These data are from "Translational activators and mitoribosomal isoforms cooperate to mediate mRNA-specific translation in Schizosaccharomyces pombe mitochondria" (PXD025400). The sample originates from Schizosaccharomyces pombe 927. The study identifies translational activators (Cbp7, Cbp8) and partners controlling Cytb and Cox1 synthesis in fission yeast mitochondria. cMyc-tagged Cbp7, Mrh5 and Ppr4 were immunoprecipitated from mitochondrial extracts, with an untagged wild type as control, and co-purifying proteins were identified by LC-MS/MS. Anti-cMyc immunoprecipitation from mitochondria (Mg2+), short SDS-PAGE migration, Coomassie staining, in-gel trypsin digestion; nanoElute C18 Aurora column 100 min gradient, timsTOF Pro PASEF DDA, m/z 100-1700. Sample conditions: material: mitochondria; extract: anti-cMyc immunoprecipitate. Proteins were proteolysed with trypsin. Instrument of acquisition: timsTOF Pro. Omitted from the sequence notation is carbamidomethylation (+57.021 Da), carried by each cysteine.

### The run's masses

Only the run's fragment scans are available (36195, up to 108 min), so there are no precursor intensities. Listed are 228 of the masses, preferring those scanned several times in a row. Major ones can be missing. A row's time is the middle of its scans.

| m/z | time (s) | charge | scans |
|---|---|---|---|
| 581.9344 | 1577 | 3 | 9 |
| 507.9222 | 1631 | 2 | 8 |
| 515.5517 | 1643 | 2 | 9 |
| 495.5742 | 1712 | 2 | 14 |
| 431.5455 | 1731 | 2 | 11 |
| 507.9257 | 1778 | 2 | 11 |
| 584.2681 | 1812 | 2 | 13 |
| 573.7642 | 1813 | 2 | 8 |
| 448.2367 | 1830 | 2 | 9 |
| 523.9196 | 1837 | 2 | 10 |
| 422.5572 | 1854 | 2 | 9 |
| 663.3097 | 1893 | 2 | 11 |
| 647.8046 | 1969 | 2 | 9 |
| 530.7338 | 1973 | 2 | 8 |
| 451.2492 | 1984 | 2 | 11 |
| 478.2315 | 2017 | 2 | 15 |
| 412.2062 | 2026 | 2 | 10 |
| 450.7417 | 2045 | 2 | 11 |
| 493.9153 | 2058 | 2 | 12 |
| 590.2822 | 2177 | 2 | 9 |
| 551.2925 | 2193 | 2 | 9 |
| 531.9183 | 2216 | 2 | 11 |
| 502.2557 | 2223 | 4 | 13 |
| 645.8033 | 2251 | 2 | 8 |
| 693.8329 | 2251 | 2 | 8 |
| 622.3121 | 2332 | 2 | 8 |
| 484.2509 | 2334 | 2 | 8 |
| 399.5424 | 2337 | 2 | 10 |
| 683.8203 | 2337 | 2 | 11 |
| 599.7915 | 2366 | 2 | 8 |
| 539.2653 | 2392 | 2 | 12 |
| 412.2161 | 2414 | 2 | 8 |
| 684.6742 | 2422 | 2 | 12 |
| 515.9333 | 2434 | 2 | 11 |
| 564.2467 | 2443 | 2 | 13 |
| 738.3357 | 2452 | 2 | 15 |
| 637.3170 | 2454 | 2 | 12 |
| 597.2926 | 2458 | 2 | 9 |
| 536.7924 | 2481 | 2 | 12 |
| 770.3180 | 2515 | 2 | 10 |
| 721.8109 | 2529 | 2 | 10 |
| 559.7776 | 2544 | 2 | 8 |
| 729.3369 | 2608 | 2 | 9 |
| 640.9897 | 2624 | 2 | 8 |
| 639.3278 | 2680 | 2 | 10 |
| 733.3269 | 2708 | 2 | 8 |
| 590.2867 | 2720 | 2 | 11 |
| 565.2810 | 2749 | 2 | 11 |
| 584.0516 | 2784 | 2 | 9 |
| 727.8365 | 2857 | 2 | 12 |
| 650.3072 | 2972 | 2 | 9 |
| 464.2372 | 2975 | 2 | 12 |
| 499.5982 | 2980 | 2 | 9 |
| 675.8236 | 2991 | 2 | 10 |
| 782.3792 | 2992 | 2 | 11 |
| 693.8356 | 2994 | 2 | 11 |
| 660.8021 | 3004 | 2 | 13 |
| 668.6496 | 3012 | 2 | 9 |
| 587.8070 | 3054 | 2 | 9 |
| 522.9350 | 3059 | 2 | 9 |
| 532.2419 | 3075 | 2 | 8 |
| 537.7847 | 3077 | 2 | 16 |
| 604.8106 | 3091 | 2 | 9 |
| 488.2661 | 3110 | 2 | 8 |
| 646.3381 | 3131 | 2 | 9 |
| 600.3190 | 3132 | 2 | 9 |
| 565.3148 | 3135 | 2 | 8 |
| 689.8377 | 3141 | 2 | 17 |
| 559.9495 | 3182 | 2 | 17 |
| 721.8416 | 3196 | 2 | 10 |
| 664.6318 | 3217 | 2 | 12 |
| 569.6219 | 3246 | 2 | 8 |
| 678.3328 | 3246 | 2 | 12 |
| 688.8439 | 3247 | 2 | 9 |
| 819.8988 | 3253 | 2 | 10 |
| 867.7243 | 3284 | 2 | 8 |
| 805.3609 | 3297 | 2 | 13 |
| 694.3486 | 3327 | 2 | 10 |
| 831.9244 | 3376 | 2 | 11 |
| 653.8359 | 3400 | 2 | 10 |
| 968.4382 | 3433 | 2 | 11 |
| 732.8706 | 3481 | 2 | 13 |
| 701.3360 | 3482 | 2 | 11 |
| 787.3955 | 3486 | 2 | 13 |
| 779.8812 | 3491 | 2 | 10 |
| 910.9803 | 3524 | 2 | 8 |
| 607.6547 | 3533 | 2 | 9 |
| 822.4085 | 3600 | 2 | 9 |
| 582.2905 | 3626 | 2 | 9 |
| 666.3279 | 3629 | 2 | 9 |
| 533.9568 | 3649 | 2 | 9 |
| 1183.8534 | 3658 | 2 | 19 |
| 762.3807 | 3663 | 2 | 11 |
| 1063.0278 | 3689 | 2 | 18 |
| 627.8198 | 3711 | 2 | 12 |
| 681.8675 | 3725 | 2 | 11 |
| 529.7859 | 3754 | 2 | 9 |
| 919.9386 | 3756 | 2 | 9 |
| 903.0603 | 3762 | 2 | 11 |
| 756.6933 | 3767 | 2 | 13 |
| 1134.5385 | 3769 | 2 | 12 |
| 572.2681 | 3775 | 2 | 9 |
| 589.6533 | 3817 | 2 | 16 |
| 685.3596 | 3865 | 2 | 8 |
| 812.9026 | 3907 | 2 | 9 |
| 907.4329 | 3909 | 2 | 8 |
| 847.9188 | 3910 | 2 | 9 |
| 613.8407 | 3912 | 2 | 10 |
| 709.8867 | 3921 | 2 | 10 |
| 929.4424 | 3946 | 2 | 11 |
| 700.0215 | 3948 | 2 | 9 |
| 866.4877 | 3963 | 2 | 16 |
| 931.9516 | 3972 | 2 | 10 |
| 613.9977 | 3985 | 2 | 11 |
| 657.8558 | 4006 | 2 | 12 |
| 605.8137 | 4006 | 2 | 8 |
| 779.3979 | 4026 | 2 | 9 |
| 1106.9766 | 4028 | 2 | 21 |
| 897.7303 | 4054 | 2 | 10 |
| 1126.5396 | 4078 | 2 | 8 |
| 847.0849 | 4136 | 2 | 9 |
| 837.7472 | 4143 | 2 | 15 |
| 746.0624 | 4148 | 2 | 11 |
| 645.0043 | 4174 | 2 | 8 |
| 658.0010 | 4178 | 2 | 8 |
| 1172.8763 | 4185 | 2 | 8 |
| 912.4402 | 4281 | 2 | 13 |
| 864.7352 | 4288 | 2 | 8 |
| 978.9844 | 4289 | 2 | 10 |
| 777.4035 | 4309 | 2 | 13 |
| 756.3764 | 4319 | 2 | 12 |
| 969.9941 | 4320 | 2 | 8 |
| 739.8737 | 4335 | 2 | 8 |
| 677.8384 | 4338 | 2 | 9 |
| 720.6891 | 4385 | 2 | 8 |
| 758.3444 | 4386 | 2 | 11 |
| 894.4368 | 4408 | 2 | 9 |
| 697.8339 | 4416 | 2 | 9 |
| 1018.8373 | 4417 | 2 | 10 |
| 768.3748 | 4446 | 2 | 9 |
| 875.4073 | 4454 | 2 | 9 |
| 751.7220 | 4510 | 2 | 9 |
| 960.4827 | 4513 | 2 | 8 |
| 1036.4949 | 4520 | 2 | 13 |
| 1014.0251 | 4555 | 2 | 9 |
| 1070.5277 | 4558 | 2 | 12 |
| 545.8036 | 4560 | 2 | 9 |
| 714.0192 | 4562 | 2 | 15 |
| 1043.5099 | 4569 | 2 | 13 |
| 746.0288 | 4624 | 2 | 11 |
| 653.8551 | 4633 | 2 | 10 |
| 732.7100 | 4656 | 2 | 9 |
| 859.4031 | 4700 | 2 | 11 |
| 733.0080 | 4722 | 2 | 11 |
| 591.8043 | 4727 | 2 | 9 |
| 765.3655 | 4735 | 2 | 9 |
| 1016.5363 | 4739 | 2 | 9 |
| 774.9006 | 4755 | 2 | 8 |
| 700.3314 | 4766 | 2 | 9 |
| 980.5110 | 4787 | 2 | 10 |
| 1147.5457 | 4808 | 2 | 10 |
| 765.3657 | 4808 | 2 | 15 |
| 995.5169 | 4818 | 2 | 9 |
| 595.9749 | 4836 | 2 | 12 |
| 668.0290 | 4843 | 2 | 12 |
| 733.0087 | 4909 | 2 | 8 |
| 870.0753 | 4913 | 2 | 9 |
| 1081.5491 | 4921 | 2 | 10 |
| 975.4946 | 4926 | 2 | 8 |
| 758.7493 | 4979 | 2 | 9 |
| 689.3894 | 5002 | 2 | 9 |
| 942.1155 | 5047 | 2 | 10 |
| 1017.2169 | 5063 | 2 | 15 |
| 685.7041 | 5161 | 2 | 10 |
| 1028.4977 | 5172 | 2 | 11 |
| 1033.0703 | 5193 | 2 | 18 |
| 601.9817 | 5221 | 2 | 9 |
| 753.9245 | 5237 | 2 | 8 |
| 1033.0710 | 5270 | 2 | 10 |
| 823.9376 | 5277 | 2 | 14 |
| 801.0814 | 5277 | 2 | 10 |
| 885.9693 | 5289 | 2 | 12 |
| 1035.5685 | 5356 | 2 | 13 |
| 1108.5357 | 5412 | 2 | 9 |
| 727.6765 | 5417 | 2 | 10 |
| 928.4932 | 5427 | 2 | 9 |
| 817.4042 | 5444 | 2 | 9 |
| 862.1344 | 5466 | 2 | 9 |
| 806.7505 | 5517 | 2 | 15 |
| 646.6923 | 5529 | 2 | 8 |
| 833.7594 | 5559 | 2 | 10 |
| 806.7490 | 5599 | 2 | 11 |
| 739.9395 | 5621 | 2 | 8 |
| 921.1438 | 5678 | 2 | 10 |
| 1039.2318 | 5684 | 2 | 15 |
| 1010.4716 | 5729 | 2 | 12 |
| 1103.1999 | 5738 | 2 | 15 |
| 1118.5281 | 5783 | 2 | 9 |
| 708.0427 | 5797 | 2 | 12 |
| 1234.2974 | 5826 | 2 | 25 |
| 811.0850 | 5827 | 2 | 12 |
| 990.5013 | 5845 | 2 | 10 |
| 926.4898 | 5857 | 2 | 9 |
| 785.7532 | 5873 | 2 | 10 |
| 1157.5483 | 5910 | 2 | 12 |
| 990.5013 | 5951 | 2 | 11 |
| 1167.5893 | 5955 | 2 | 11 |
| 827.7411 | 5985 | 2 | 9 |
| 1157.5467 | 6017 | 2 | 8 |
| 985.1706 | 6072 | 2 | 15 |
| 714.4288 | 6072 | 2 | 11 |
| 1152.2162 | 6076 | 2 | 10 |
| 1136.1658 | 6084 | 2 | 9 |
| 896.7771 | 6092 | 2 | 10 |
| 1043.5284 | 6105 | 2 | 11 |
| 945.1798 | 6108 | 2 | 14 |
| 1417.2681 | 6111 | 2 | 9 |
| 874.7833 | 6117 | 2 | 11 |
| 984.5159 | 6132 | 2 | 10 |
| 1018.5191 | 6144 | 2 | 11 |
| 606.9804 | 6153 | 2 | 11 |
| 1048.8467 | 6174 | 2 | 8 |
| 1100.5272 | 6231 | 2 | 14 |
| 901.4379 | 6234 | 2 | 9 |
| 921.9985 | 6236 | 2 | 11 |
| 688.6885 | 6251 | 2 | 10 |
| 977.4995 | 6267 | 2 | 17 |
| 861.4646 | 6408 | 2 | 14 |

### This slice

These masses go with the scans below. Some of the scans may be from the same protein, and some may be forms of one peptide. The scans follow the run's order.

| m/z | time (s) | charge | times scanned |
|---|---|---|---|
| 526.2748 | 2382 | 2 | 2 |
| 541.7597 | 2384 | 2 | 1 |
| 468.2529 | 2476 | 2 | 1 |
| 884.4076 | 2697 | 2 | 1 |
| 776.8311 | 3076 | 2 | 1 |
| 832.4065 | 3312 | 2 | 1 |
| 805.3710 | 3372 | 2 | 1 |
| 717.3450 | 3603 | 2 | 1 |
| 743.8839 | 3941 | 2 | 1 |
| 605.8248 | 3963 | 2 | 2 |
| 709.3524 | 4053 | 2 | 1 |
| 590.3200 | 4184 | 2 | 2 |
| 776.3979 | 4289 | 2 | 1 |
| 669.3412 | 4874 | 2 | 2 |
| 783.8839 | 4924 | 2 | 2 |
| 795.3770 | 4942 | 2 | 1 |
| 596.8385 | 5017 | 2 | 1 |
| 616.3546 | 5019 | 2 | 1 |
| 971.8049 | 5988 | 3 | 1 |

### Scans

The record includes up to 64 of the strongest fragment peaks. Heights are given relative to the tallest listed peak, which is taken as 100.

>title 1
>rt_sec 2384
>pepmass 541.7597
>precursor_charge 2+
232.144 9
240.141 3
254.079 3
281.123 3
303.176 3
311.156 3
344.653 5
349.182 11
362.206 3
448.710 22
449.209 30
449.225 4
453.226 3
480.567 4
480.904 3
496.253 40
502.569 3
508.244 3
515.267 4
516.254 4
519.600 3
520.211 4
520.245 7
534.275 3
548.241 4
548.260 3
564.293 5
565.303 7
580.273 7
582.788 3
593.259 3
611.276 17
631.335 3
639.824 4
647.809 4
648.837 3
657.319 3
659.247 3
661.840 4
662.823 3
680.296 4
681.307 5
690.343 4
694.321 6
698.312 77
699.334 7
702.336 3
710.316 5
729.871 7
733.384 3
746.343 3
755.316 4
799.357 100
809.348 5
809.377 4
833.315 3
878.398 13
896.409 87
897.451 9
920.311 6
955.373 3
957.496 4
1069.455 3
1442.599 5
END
Marked peaks: 349.182 y3, 496.253 y4, 611.276 y5, 698.312 y6, 799.357 y7, 896.409 y8, 448.710 y8 2+, 593.259 y5-H2O, 680.296 y6-H2O, 878.398 y8-H2O
ID: SVPTSDFSSR, 99%
Protein: Cell wall alpha-1,3-glucan synthase ags1 (ags1, Q9USK8)

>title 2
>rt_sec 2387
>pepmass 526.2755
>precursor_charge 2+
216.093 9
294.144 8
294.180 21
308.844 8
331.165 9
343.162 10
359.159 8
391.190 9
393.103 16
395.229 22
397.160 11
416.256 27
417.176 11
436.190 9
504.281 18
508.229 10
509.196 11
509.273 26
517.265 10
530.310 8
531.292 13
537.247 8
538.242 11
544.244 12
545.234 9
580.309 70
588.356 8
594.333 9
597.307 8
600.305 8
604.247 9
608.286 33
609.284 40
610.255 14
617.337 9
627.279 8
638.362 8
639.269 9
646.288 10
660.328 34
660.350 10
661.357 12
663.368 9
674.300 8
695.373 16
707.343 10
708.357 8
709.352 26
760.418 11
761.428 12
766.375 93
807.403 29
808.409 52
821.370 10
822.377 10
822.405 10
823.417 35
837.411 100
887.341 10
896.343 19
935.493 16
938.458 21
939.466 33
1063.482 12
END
Marked peaks: 294.180 y2, 395.229 y3, 509.273 y4, 580.309 y5, 709.352 y6, 766.375 y7, 837.411 y8, 938.458 y9, 517.265 parent-H2O 2+, 359.159 int(TAGE)
ID: LTAGEANTFK, 99%
Protein: Cell wall alpha-1,3-glucan synthase ags1 (ags1, Q9USK8)

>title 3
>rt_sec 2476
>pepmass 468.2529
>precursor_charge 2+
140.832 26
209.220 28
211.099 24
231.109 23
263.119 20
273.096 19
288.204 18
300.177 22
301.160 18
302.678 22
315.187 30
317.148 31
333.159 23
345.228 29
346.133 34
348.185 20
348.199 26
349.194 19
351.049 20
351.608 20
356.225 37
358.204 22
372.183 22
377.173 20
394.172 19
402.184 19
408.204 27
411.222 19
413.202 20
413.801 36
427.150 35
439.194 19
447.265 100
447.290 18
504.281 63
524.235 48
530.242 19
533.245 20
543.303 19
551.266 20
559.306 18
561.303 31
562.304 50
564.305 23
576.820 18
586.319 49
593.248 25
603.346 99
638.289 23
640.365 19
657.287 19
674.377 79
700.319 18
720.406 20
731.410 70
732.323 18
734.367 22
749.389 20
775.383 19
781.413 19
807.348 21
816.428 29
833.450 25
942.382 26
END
Marked peaks: 348.185 y3, 447.265 y4, 504.281 y5, 603.346 y6, 674.377 y7, 731.410 y8, 333.159 b4, 586.319 y6-NH3
ID: GFGAVGVSNK, 99%
Protein: Cell wall alpha-1,3-glucan synthase ags1 (ags1, Q9USK8)

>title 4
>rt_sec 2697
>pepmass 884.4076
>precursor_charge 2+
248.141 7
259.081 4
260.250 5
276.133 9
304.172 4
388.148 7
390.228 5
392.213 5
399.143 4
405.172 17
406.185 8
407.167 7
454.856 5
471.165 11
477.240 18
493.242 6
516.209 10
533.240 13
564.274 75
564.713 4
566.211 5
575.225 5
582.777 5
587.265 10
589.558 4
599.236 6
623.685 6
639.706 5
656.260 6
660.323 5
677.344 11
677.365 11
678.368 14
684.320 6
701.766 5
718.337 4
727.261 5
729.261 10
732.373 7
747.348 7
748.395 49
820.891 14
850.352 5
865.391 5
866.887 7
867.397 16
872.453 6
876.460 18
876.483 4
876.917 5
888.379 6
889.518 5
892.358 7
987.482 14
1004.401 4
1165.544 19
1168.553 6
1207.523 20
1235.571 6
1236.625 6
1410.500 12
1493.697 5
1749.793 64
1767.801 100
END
Marked peaks: 477.240 y4, 564.274 y5, 677.365 y6, 748.395 y7, 876.460 y8, 582.777 y10 2+, 1235.571 y11, 276.133 b2, 405.172 b3, 533.240 b4, 892.358 b7, 660.323 y6-NH3, 987.482 y9-NH3, 388.148 b3-NH3, 516.209 b4-NH3, 248.141 a2, 1767.801 parent
ID: QFEQACQQALSSSQR, 99%
Protein: Cell wall alpha-1,3-glucan synthase ags1 (ags1, Q9USK8)

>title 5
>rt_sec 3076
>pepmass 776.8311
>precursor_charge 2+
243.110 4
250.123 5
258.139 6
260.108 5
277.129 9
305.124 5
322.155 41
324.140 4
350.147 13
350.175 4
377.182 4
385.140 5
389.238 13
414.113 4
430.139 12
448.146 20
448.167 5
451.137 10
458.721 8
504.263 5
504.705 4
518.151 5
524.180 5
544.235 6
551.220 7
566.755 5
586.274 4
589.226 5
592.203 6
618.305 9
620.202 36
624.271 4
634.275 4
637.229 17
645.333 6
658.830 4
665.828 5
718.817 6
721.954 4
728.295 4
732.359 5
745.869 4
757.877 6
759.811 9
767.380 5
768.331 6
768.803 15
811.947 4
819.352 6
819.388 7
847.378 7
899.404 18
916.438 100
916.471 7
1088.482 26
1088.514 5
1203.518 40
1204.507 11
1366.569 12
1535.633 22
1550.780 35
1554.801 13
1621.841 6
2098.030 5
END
Marked peaks: 389.238 y3, 504.263 y4, 618.305 y5, 732.359 y6, 819.388 y7, 916.438 y8, 458.721 y8 2+, 1088.482 y10, 1203.518 y11, 1366.569 y12, 350.147 b2, 637.229 b5, 899.404 y8-NH3, 322.155 a2, 768.331 parent-NH3 2+
ID: WYDGDPSNNDIEK, 99%
Protein: Cell wall alpha-1,3-glucan synthase ags1 (ags1, Q9USK8)

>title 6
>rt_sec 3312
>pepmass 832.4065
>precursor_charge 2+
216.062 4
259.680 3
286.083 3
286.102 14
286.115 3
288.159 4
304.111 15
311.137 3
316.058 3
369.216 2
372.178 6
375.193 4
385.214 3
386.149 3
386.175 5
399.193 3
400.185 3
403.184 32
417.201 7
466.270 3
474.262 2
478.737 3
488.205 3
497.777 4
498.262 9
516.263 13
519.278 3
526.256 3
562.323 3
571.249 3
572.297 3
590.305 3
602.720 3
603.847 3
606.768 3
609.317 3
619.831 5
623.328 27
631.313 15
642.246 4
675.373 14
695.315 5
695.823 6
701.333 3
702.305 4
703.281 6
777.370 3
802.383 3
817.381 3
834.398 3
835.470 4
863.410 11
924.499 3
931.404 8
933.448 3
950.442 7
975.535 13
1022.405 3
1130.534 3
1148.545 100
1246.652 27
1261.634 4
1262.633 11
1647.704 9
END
Marked peaks: 863.410 y8, 950.442 y9, 526.256 y10 2+, 1148.545 y11, 1261.634 y12, 631.313 y12 2+, 304.111 b3, 403.184 b4, 516.263 b5, 1130.534 y11-H2O, 286.102 b3-H2O, 498.262 b5-H2O
ID: SSEVLPTSSDTNLDAK, 90%
Protein: Cell wall alpha-1,3-glucan synthase ags1 (ags1, Q9USK8)

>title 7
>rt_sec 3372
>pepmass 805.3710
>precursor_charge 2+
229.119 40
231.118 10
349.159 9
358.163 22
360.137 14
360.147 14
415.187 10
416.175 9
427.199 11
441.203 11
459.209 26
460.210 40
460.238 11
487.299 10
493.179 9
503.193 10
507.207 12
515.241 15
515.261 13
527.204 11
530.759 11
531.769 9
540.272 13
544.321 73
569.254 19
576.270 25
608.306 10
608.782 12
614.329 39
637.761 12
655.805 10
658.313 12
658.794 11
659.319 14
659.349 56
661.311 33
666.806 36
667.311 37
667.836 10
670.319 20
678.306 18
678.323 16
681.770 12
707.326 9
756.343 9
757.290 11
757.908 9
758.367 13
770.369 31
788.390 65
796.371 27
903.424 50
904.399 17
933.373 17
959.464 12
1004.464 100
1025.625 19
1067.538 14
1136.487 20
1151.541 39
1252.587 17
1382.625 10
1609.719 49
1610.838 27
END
Marked peaks: 487.299 y4, 544.321 y5, 659.349 y6, 788.390 y7, 903.424 y8, 1004.464 y9, 1151.541 y10, 576.270 y10 2+, 1252.587 y11, 229.119 b2, 358.163 b3, 459.209 b4, 707.326 b6, 441.203 b4-H2O, 796.371 parent-H2O 2+, 507.207 int(EETF)
ID: VEETFTDEDGQALR, 99%
Protein: Cell wall alpha-1,3-glucan synthase ags1 (ags1, Q9USK8)

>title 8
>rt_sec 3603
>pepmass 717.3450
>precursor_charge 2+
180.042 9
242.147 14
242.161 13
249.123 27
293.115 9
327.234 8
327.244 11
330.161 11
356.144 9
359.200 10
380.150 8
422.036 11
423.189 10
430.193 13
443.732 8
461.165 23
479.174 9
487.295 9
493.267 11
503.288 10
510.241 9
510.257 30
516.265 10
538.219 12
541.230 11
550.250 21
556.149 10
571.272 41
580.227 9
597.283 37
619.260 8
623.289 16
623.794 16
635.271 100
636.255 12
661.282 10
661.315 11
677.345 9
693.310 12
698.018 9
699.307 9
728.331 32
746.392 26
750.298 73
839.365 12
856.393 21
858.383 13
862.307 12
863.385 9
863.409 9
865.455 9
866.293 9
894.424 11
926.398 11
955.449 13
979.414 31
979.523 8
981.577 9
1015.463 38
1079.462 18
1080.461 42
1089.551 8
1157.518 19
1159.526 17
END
Marked peaks: 423.189 y3, 538.219 y4, 635.271 y5, 750.298 y6, 863.385 y7, 1079.462 y9, 242.147 b3, 571.272 y5-CH4SO, 1015.463 y9-CH4SO, 623.289 y11-H2O 2+, 623.794 y11-H2O 2+ iso1
ID: AVAITDIDPDM(+15.99)EK, 99%
Protein: Cell wall alpha-1,3-glucan synthase ags1 (ags1, Q9USK8)
Further peaks fit a co-eluting peptide: FESDVQMSSFEK (2+, m/z 717.32): 479.174 b4, 510.257 y4, 728.331 y6, 856.393 y7, 1157.518 y10

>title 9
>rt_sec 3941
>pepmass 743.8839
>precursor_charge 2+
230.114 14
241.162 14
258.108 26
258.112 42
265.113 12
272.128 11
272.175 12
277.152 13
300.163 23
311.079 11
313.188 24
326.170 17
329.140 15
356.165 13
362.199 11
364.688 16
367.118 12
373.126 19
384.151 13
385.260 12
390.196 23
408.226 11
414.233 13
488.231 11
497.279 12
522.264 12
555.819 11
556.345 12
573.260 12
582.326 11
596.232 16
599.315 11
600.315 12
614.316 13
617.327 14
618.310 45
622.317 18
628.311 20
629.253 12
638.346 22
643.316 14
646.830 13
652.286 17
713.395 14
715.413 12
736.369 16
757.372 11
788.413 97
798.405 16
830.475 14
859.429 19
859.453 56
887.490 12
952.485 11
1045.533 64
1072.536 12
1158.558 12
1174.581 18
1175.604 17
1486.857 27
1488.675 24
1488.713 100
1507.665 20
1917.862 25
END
Marked peaks: 390.196 y3, 618.310 y5, 788.413 y7, 859.453 y8, 1045.533 y9, 1174.581 y10, 313.188 b3, 628.311 b5, 600.315 a5
ID: LAQEWAGLEVNEK, 99%
Protein: Cell wall alpha-1,3-glucan synthase ags1 (ags1, Q9USK8)

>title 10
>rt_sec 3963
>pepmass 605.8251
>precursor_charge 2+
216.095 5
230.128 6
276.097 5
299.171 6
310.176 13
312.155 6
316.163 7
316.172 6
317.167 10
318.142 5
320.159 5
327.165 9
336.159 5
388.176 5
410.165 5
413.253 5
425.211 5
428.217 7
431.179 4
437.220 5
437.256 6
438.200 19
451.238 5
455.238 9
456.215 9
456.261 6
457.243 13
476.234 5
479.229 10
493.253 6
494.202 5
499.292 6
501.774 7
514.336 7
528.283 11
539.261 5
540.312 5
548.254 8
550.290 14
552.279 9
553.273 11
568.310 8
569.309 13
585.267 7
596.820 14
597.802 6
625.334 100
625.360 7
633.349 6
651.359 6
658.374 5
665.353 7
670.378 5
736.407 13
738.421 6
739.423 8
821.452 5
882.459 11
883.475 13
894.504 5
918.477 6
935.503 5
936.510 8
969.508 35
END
Marked peaks: 310.176 y2, 457.243 y3, 528.283 y4, 625.334 y5, 738.421 y6, 882.459 y8, 969.508 y9, 312.155 b3-NH3, 456.215 b5-NH3, 568.310 b6-H2O, 665.353 b7-H2O, 736.407 b8-H2O, 883.475 b9-H2O, 596.820 parent-H2O 2+, 316.163 int(PAF), 479.229 int(PAFY)
ID: QLSGSIPAFYK, 99%
Protein: Cell wall alpha-1,3-glucan synthase ags1 (ags1, Q9USK8)

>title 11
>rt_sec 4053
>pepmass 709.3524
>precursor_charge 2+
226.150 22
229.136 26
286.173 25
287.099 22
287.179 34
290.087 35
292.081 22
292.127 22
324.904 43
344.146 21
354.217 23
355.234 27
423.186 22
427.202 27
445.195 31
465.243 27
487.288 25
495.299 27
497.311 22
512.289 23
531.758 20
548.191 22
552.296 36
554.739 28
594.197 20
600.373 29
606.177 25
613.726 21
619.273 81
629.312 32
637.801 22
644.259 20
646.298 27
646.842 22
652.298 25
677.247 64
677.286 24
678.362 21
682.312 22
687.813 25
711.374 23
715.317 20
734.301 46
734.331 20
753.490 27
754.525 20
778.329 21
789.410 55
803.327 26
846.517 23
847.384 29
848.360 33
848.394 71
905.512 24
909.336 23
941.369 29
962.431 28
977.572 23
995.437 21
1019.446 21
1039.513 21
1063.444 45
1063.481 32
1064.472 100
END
Against scan 8, the neutral mass is about 15.99 Da lighter. Moved by the same mass: scan 8's y5 to 619.273, y6 to 734.301, y7 to 847.384.
Marked peaks: 619.273 y5, 734.301 y6, 847.384 y7, 1063.444 y9, 355.234 b4
ID: AVAITDIDPDMEK, 90%
Protein: Cell wall alpha-1,3-glucan synthase ags1 (ags1, Q9USK8)

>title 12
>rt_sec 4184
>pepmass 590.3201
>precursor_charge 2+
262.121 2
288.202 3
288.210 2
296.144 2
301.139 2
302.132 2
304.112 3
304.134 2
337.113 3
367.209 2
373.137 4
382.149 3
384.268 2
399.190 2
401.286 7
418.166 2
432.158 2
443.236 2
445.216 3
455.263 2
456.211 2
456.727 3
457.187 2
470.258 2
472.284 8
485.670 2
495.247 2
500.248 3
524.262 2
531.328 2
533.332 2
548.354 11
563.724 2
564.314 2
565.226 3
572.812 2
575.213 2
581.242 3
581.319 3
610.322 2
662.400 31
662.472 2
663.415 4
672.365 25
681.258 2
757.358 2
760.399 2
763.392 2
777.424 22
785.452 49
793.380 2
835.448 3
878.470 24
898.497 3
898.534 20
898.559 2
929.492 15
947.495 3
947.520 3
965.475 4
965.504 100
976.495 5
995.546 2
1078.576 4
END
Marked peaks: 288.202 y2, 401.286 y3, 548.354 y4, 662.400 y5, 777.424 y6, 878.470 y7, 965.504 y8, 1078.576 y9, 531.328 y4-NH3, 760.399 y6-NH3, 947.495 y8-H2O, 581.319 parent-H2O 2+, 304.112 int(STD)
ID: TLSTDNFLIR, 99%
Protein: Cell wall alpha-1,3-glucan synthase ags1 (ags1, Q9USK8)

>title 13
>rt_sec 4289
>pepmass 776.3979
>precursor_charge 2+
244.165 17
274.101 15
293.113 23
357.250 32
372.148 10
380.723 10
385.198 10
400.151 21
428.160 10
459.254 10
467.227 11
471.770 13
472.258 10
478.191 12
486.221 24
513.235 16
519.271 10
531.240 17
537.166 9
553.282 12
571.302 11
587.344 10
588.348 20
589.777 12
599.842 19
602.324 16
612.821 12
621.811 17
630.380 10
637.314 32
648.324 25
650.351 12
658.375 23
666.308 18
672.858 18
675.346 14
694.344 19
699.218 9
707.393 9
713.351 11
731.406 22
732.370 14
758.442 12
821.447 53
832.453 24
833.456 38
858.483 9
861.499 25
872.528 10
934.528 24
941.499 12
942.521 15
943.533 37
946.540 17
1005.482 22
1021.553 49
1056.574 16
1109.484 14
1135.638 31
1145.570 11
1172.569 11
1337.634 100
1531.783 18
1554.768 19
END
Marked peaks: 244.165 y2, 357.250 y3, 587.344 y5, 658.375 y6, 821.447 y7, 934.528 y8, 1021.553 y9, 531.240 b6, 459.254 y8-NH3 2+, 400.151 b5-H2O, 513.235 b6-H2O, 713.351 b8-H2O, 274.101 int(SGE)
ID: SGSGELSIYATELPK, 99%
Protein: Lysine--tRNA ligase, mitochondrial (msk1, O74858)

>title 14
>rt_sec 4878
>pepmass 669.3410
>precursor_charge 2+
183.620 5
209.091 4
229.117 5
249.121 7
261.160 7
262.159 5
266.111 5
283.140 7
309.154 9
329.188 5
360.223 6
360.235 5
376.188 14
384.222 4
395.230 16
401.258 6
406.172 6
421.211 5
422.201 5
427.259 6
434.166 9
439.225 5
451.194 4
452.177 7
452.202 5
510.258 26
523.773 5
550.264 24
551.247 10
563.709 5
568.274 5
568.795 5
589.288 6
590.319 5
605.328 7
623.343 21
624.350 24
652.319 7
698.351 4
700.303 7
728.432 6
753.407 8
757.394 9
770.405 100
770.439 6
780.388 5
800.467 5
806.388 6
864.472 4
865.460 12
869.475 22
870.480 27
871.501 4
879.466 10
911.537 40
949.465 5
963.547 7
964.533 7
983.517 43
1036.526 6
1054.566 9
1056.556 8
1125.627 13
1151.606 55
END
Marked peaks: 395.230 y3, 510.258 y4, 623.343 y5, 770.405 y6, 869.475 y7, 983.517 y8, 1054.566 y9, 1151.606 y10, 568.274 b6, 605.328 y5-H2O, 1036.526 y9-H2O, 266.111 b3-H2O, 451.194 b5-H2O, 452.177 b5-NH3, 550.264 b6-H2O, 551.247 b6-NH3, 229.117 int(ID), 261.160 int(FI), 283.140 int(PAN), 376.188 int(FID)
ID: EGPANVFIDFTK, 99%
Protein: Cell wall alpha-1,3-glucan synthase ags1 (ags1, Q9USK8)

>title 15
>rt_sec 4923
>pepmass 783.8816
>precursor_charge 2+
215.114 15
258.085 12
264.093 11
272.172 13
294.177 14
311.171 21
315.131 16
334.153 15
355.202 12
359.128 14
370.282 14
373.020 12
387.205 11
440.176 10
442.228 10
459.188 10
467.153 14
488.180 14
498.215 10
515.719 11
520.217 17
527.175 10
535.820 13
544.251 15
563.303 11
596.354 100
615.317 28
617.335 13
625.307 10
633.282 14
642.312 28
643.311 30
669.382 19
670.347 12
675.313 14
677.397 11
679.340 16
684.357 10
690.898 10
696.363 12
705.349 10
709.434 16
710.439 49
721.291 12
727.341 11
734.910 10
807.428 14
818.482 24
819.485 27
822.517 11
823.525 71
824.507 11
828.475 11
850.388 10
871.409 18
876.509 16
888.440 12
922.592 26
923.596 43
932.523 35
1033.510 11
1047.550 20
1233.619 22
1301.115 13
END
Marked peaks: 294.177 y2, 818.482 y7, 932.523 y9, 1047.550 y10, 1233.619 y12, 334.153 b2, 520.217 b4
ID: FWGEDGGPVSIQFK, 90%
Protein: Cell wall alpha-1,3-glucan synthase ags1 (ags1, Q9USK8)

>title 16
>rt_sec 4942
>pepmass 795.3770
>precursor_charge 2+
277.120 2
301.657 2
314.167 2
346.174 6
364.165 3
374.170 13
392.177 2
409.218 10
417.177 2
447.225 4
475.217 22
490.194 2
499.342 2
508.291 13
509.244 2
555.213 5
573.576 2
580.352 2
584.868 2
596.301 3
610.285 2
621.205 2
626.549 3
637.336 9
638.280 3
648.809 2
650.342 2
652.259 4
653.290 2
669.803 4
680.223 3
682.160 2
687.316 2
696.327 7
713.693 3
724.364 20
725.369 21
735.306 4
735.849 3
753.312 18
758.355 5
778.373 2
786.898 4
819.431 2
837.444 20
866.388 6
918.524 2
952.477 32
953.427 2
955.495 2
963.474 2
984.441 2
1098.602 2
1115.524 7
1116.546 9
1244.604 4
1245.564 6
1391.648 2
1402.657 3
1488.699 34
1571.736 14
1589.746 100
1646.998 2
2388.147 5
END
Marked peaks: 409.218 y3, 508.291 y4, 637.336 y5, 724.364 y6, 837.444 y7, 952.477 y8, 1115.524 y9, 1391.648 y11, 696.327 y11 2+, 1488.699 y12, 346.174 b3, 475.217 b4, 638.280 b5, 753.312 b6, 866.388 b7, 953.427 b8, 819.431 y7-H2O, 687.316 y11-H2O 2+, 735.849 y12-H2O 2+, 735.306 b6-H2O, 447.225 a4, 610.285 a5, 1589.746 parent, 277.120 int(FE), 374.170 int(PFE), 652.259 int(PFEYD)
ID: TPFEYDISEVSFR, 99%
Protein: Cell wall alpha-1,3-glucan synthase ags1 (ags1, Q9USK8)

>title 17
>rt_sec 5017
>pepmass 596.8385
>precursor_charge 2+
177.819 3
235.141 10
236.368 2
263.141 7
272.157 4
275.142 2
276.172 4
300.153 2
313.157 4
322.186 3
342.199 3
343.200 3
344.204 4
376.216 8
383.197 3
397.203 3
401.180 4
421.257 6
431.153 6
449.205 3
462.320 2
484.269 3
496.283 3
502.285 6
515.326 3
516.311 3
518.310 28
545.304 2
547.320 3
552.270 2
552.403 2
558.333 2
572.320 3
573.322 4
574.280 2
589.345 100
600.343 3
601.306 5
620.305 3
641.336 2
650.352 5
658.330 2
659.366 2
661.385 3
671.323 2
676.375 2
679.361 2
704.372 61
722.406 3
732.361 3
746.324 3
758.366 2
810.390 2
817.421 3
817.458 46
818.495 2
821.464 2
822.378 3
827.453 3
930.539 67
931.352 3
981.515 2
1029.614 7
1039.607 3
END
Marked peaks: 322.186 y2, 421.257 y3, 518.310 y4, 589.345 y5, 704.372 y6, 817.458 y7, 930.539 y8, 1029.614 y9, 263.141 b2, 376.216 b3, 572.320 y5-NH3, 235.141 a2
ID: YVLLDAPVFR, 99%
Protein: Cell wall alpha-1,3-glucan synthase ags1 (ags1, Q9USK8)

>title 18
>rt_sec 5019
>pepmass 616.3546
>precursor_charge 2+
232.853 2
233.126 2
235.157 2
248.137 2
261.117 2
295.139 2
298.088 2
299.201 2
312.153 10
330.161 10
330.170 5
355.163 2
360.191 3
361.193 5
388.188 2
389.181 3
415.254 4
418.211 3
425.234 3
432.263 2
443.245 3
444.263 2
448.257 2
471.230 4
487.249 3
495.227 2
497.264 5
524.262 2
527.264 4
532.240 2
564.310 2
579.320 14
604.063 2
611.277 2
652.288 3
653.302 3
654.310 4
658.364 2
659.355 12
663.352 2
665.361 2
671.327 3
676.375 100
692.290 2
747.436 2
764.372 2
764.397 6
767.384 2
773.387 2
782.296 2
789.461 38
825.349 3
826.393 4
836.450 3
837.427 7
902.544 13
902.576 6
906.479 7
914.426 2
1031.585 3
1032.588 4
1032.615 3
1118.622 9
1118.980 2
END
Marked peaks: 432.263 y4, 579.320 y5, 676.375 y6, 789.461 y7, 902.544 y8, 1031.585 y9, 1118.622 y10, 330.170 b3, 443.245 b4, 658.364 y6-H2O, 659.355 y6-NH3, 312.153 b3-H2O, 425.234 b4-H2O, 415.254 a4, 389.181 int(PFGS)
ID: ISEILPFGSLR, 99%
Protein: Lysine--tRNA ligase, mitochondrial (msk1, O74858)

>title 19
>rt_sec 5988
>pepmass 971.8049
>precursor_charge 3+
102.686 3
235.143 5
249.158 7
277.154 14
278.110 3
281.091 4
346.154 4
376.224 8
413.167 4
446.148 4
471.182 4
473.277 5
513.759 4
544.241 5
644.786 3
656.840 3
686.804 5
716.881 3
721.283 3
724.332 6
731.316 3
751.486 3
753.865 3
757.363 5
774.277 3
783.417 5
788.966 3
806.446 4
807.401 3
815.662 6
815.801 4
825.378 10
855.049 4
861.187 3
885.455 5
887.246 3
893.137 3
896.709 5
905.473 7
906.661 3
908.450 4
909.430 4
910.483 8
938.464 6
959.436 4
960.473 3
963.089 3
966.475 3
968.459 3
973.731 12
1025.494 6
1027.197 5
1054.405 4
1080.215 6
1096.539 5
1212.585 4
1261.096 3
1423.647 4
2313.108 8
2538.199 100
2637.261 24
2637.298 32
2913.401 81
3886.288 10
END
Marked peaks: 724.332 y6, 825.378 y7, 938.464 y8, 1025.494 y9, 2538.199 y22, 2637.261 y23, 277.154 b2, 376.224 b3, 473.277 b4, 716.881 y13-NH3 2+, 1212.585 y21-NH3 2+, 1261.096 y22-NH3 2+, 249.158 a2, 2913.401 parent
ID: LYVPEEDFIENDPIITSLTPEHDAR, 90%
Protein: Cell wall alpha-1,3-glucan synthase ags1 (ags1, Q9USK8)

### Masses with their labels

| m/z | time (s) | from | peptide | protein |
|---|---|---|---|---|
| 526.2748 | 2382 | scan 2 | LTAGEANTFK | ags1 |
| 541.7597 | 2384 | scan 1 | SVPTSDFSSR | ags1 |
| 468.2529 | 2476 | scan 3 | GFGAVGVSNK | ags1 |
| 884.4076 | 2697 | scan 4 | QFEQACQQALSSSQR | ags1 |
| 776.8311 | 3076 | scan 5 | WYDGDPSNNDIEK | ags1 |
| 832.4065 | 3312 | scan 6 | SSEVLPTSSDTNLDAK | ags1 |
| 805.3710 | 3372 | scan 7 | VEETFTDEDGQALR | ags1 |
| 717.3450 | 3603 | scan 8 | AVAITDIDPDM(+15.99)EK | ags1 |
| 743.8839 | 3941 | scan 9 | LAQEWAGLEVNEK | ags1 |
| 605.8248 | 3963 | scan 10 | QLSGSIPAFYK | ags1 |
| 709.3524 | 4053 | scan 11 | AVAITDIDPDMEK | ags1 |
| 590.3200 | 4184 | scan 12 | TLSTDNFLIR | ags1 |
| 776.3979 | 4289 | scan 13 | SGSGELSIYATELPK | msk1 |
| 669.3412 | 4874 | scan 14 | EGPANVFIDFTK | ags1 |
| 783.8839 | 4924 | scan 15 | FWGEDGGPVSIQFK | ags1 |
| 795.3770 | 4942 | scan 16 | TPFEYDISEVSFR | ags1 |
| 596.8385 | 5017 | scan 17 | YVLLDAPVFR | ags1 |
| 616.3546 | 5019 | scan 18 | ISEILPFGSLR | msk1 |
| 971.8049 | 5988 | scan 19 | LYVPEEDFIENDPIITSLTPEHDAR | ags1 |

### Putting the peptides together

- Scans 1, 2, 3, 4, 5, 6, 7, 8, 9, 10, 11, 12, 14, 15, 16, 17 and 19: 16 peptides of Cell wall alpha-1,3-glucan synthase ags1 (ags1, Q9USK8). These scans cover residues 78-103, 236-249, 710-734, 822-841, 1227-1236, 1358-1367, 1404-1416, 1424-1436, 1571-1585, 1643-1658, 1863-1876, 2138-2147, 2180-2190 and 2358-2369 of its 2410 residues.
- Scans 13 and 18: 2 peptides of Lysine--tRNA ligase, mitochondrial (msk1, O74858). These scans cover residues 153-167 and 519-529 of its 531 residues.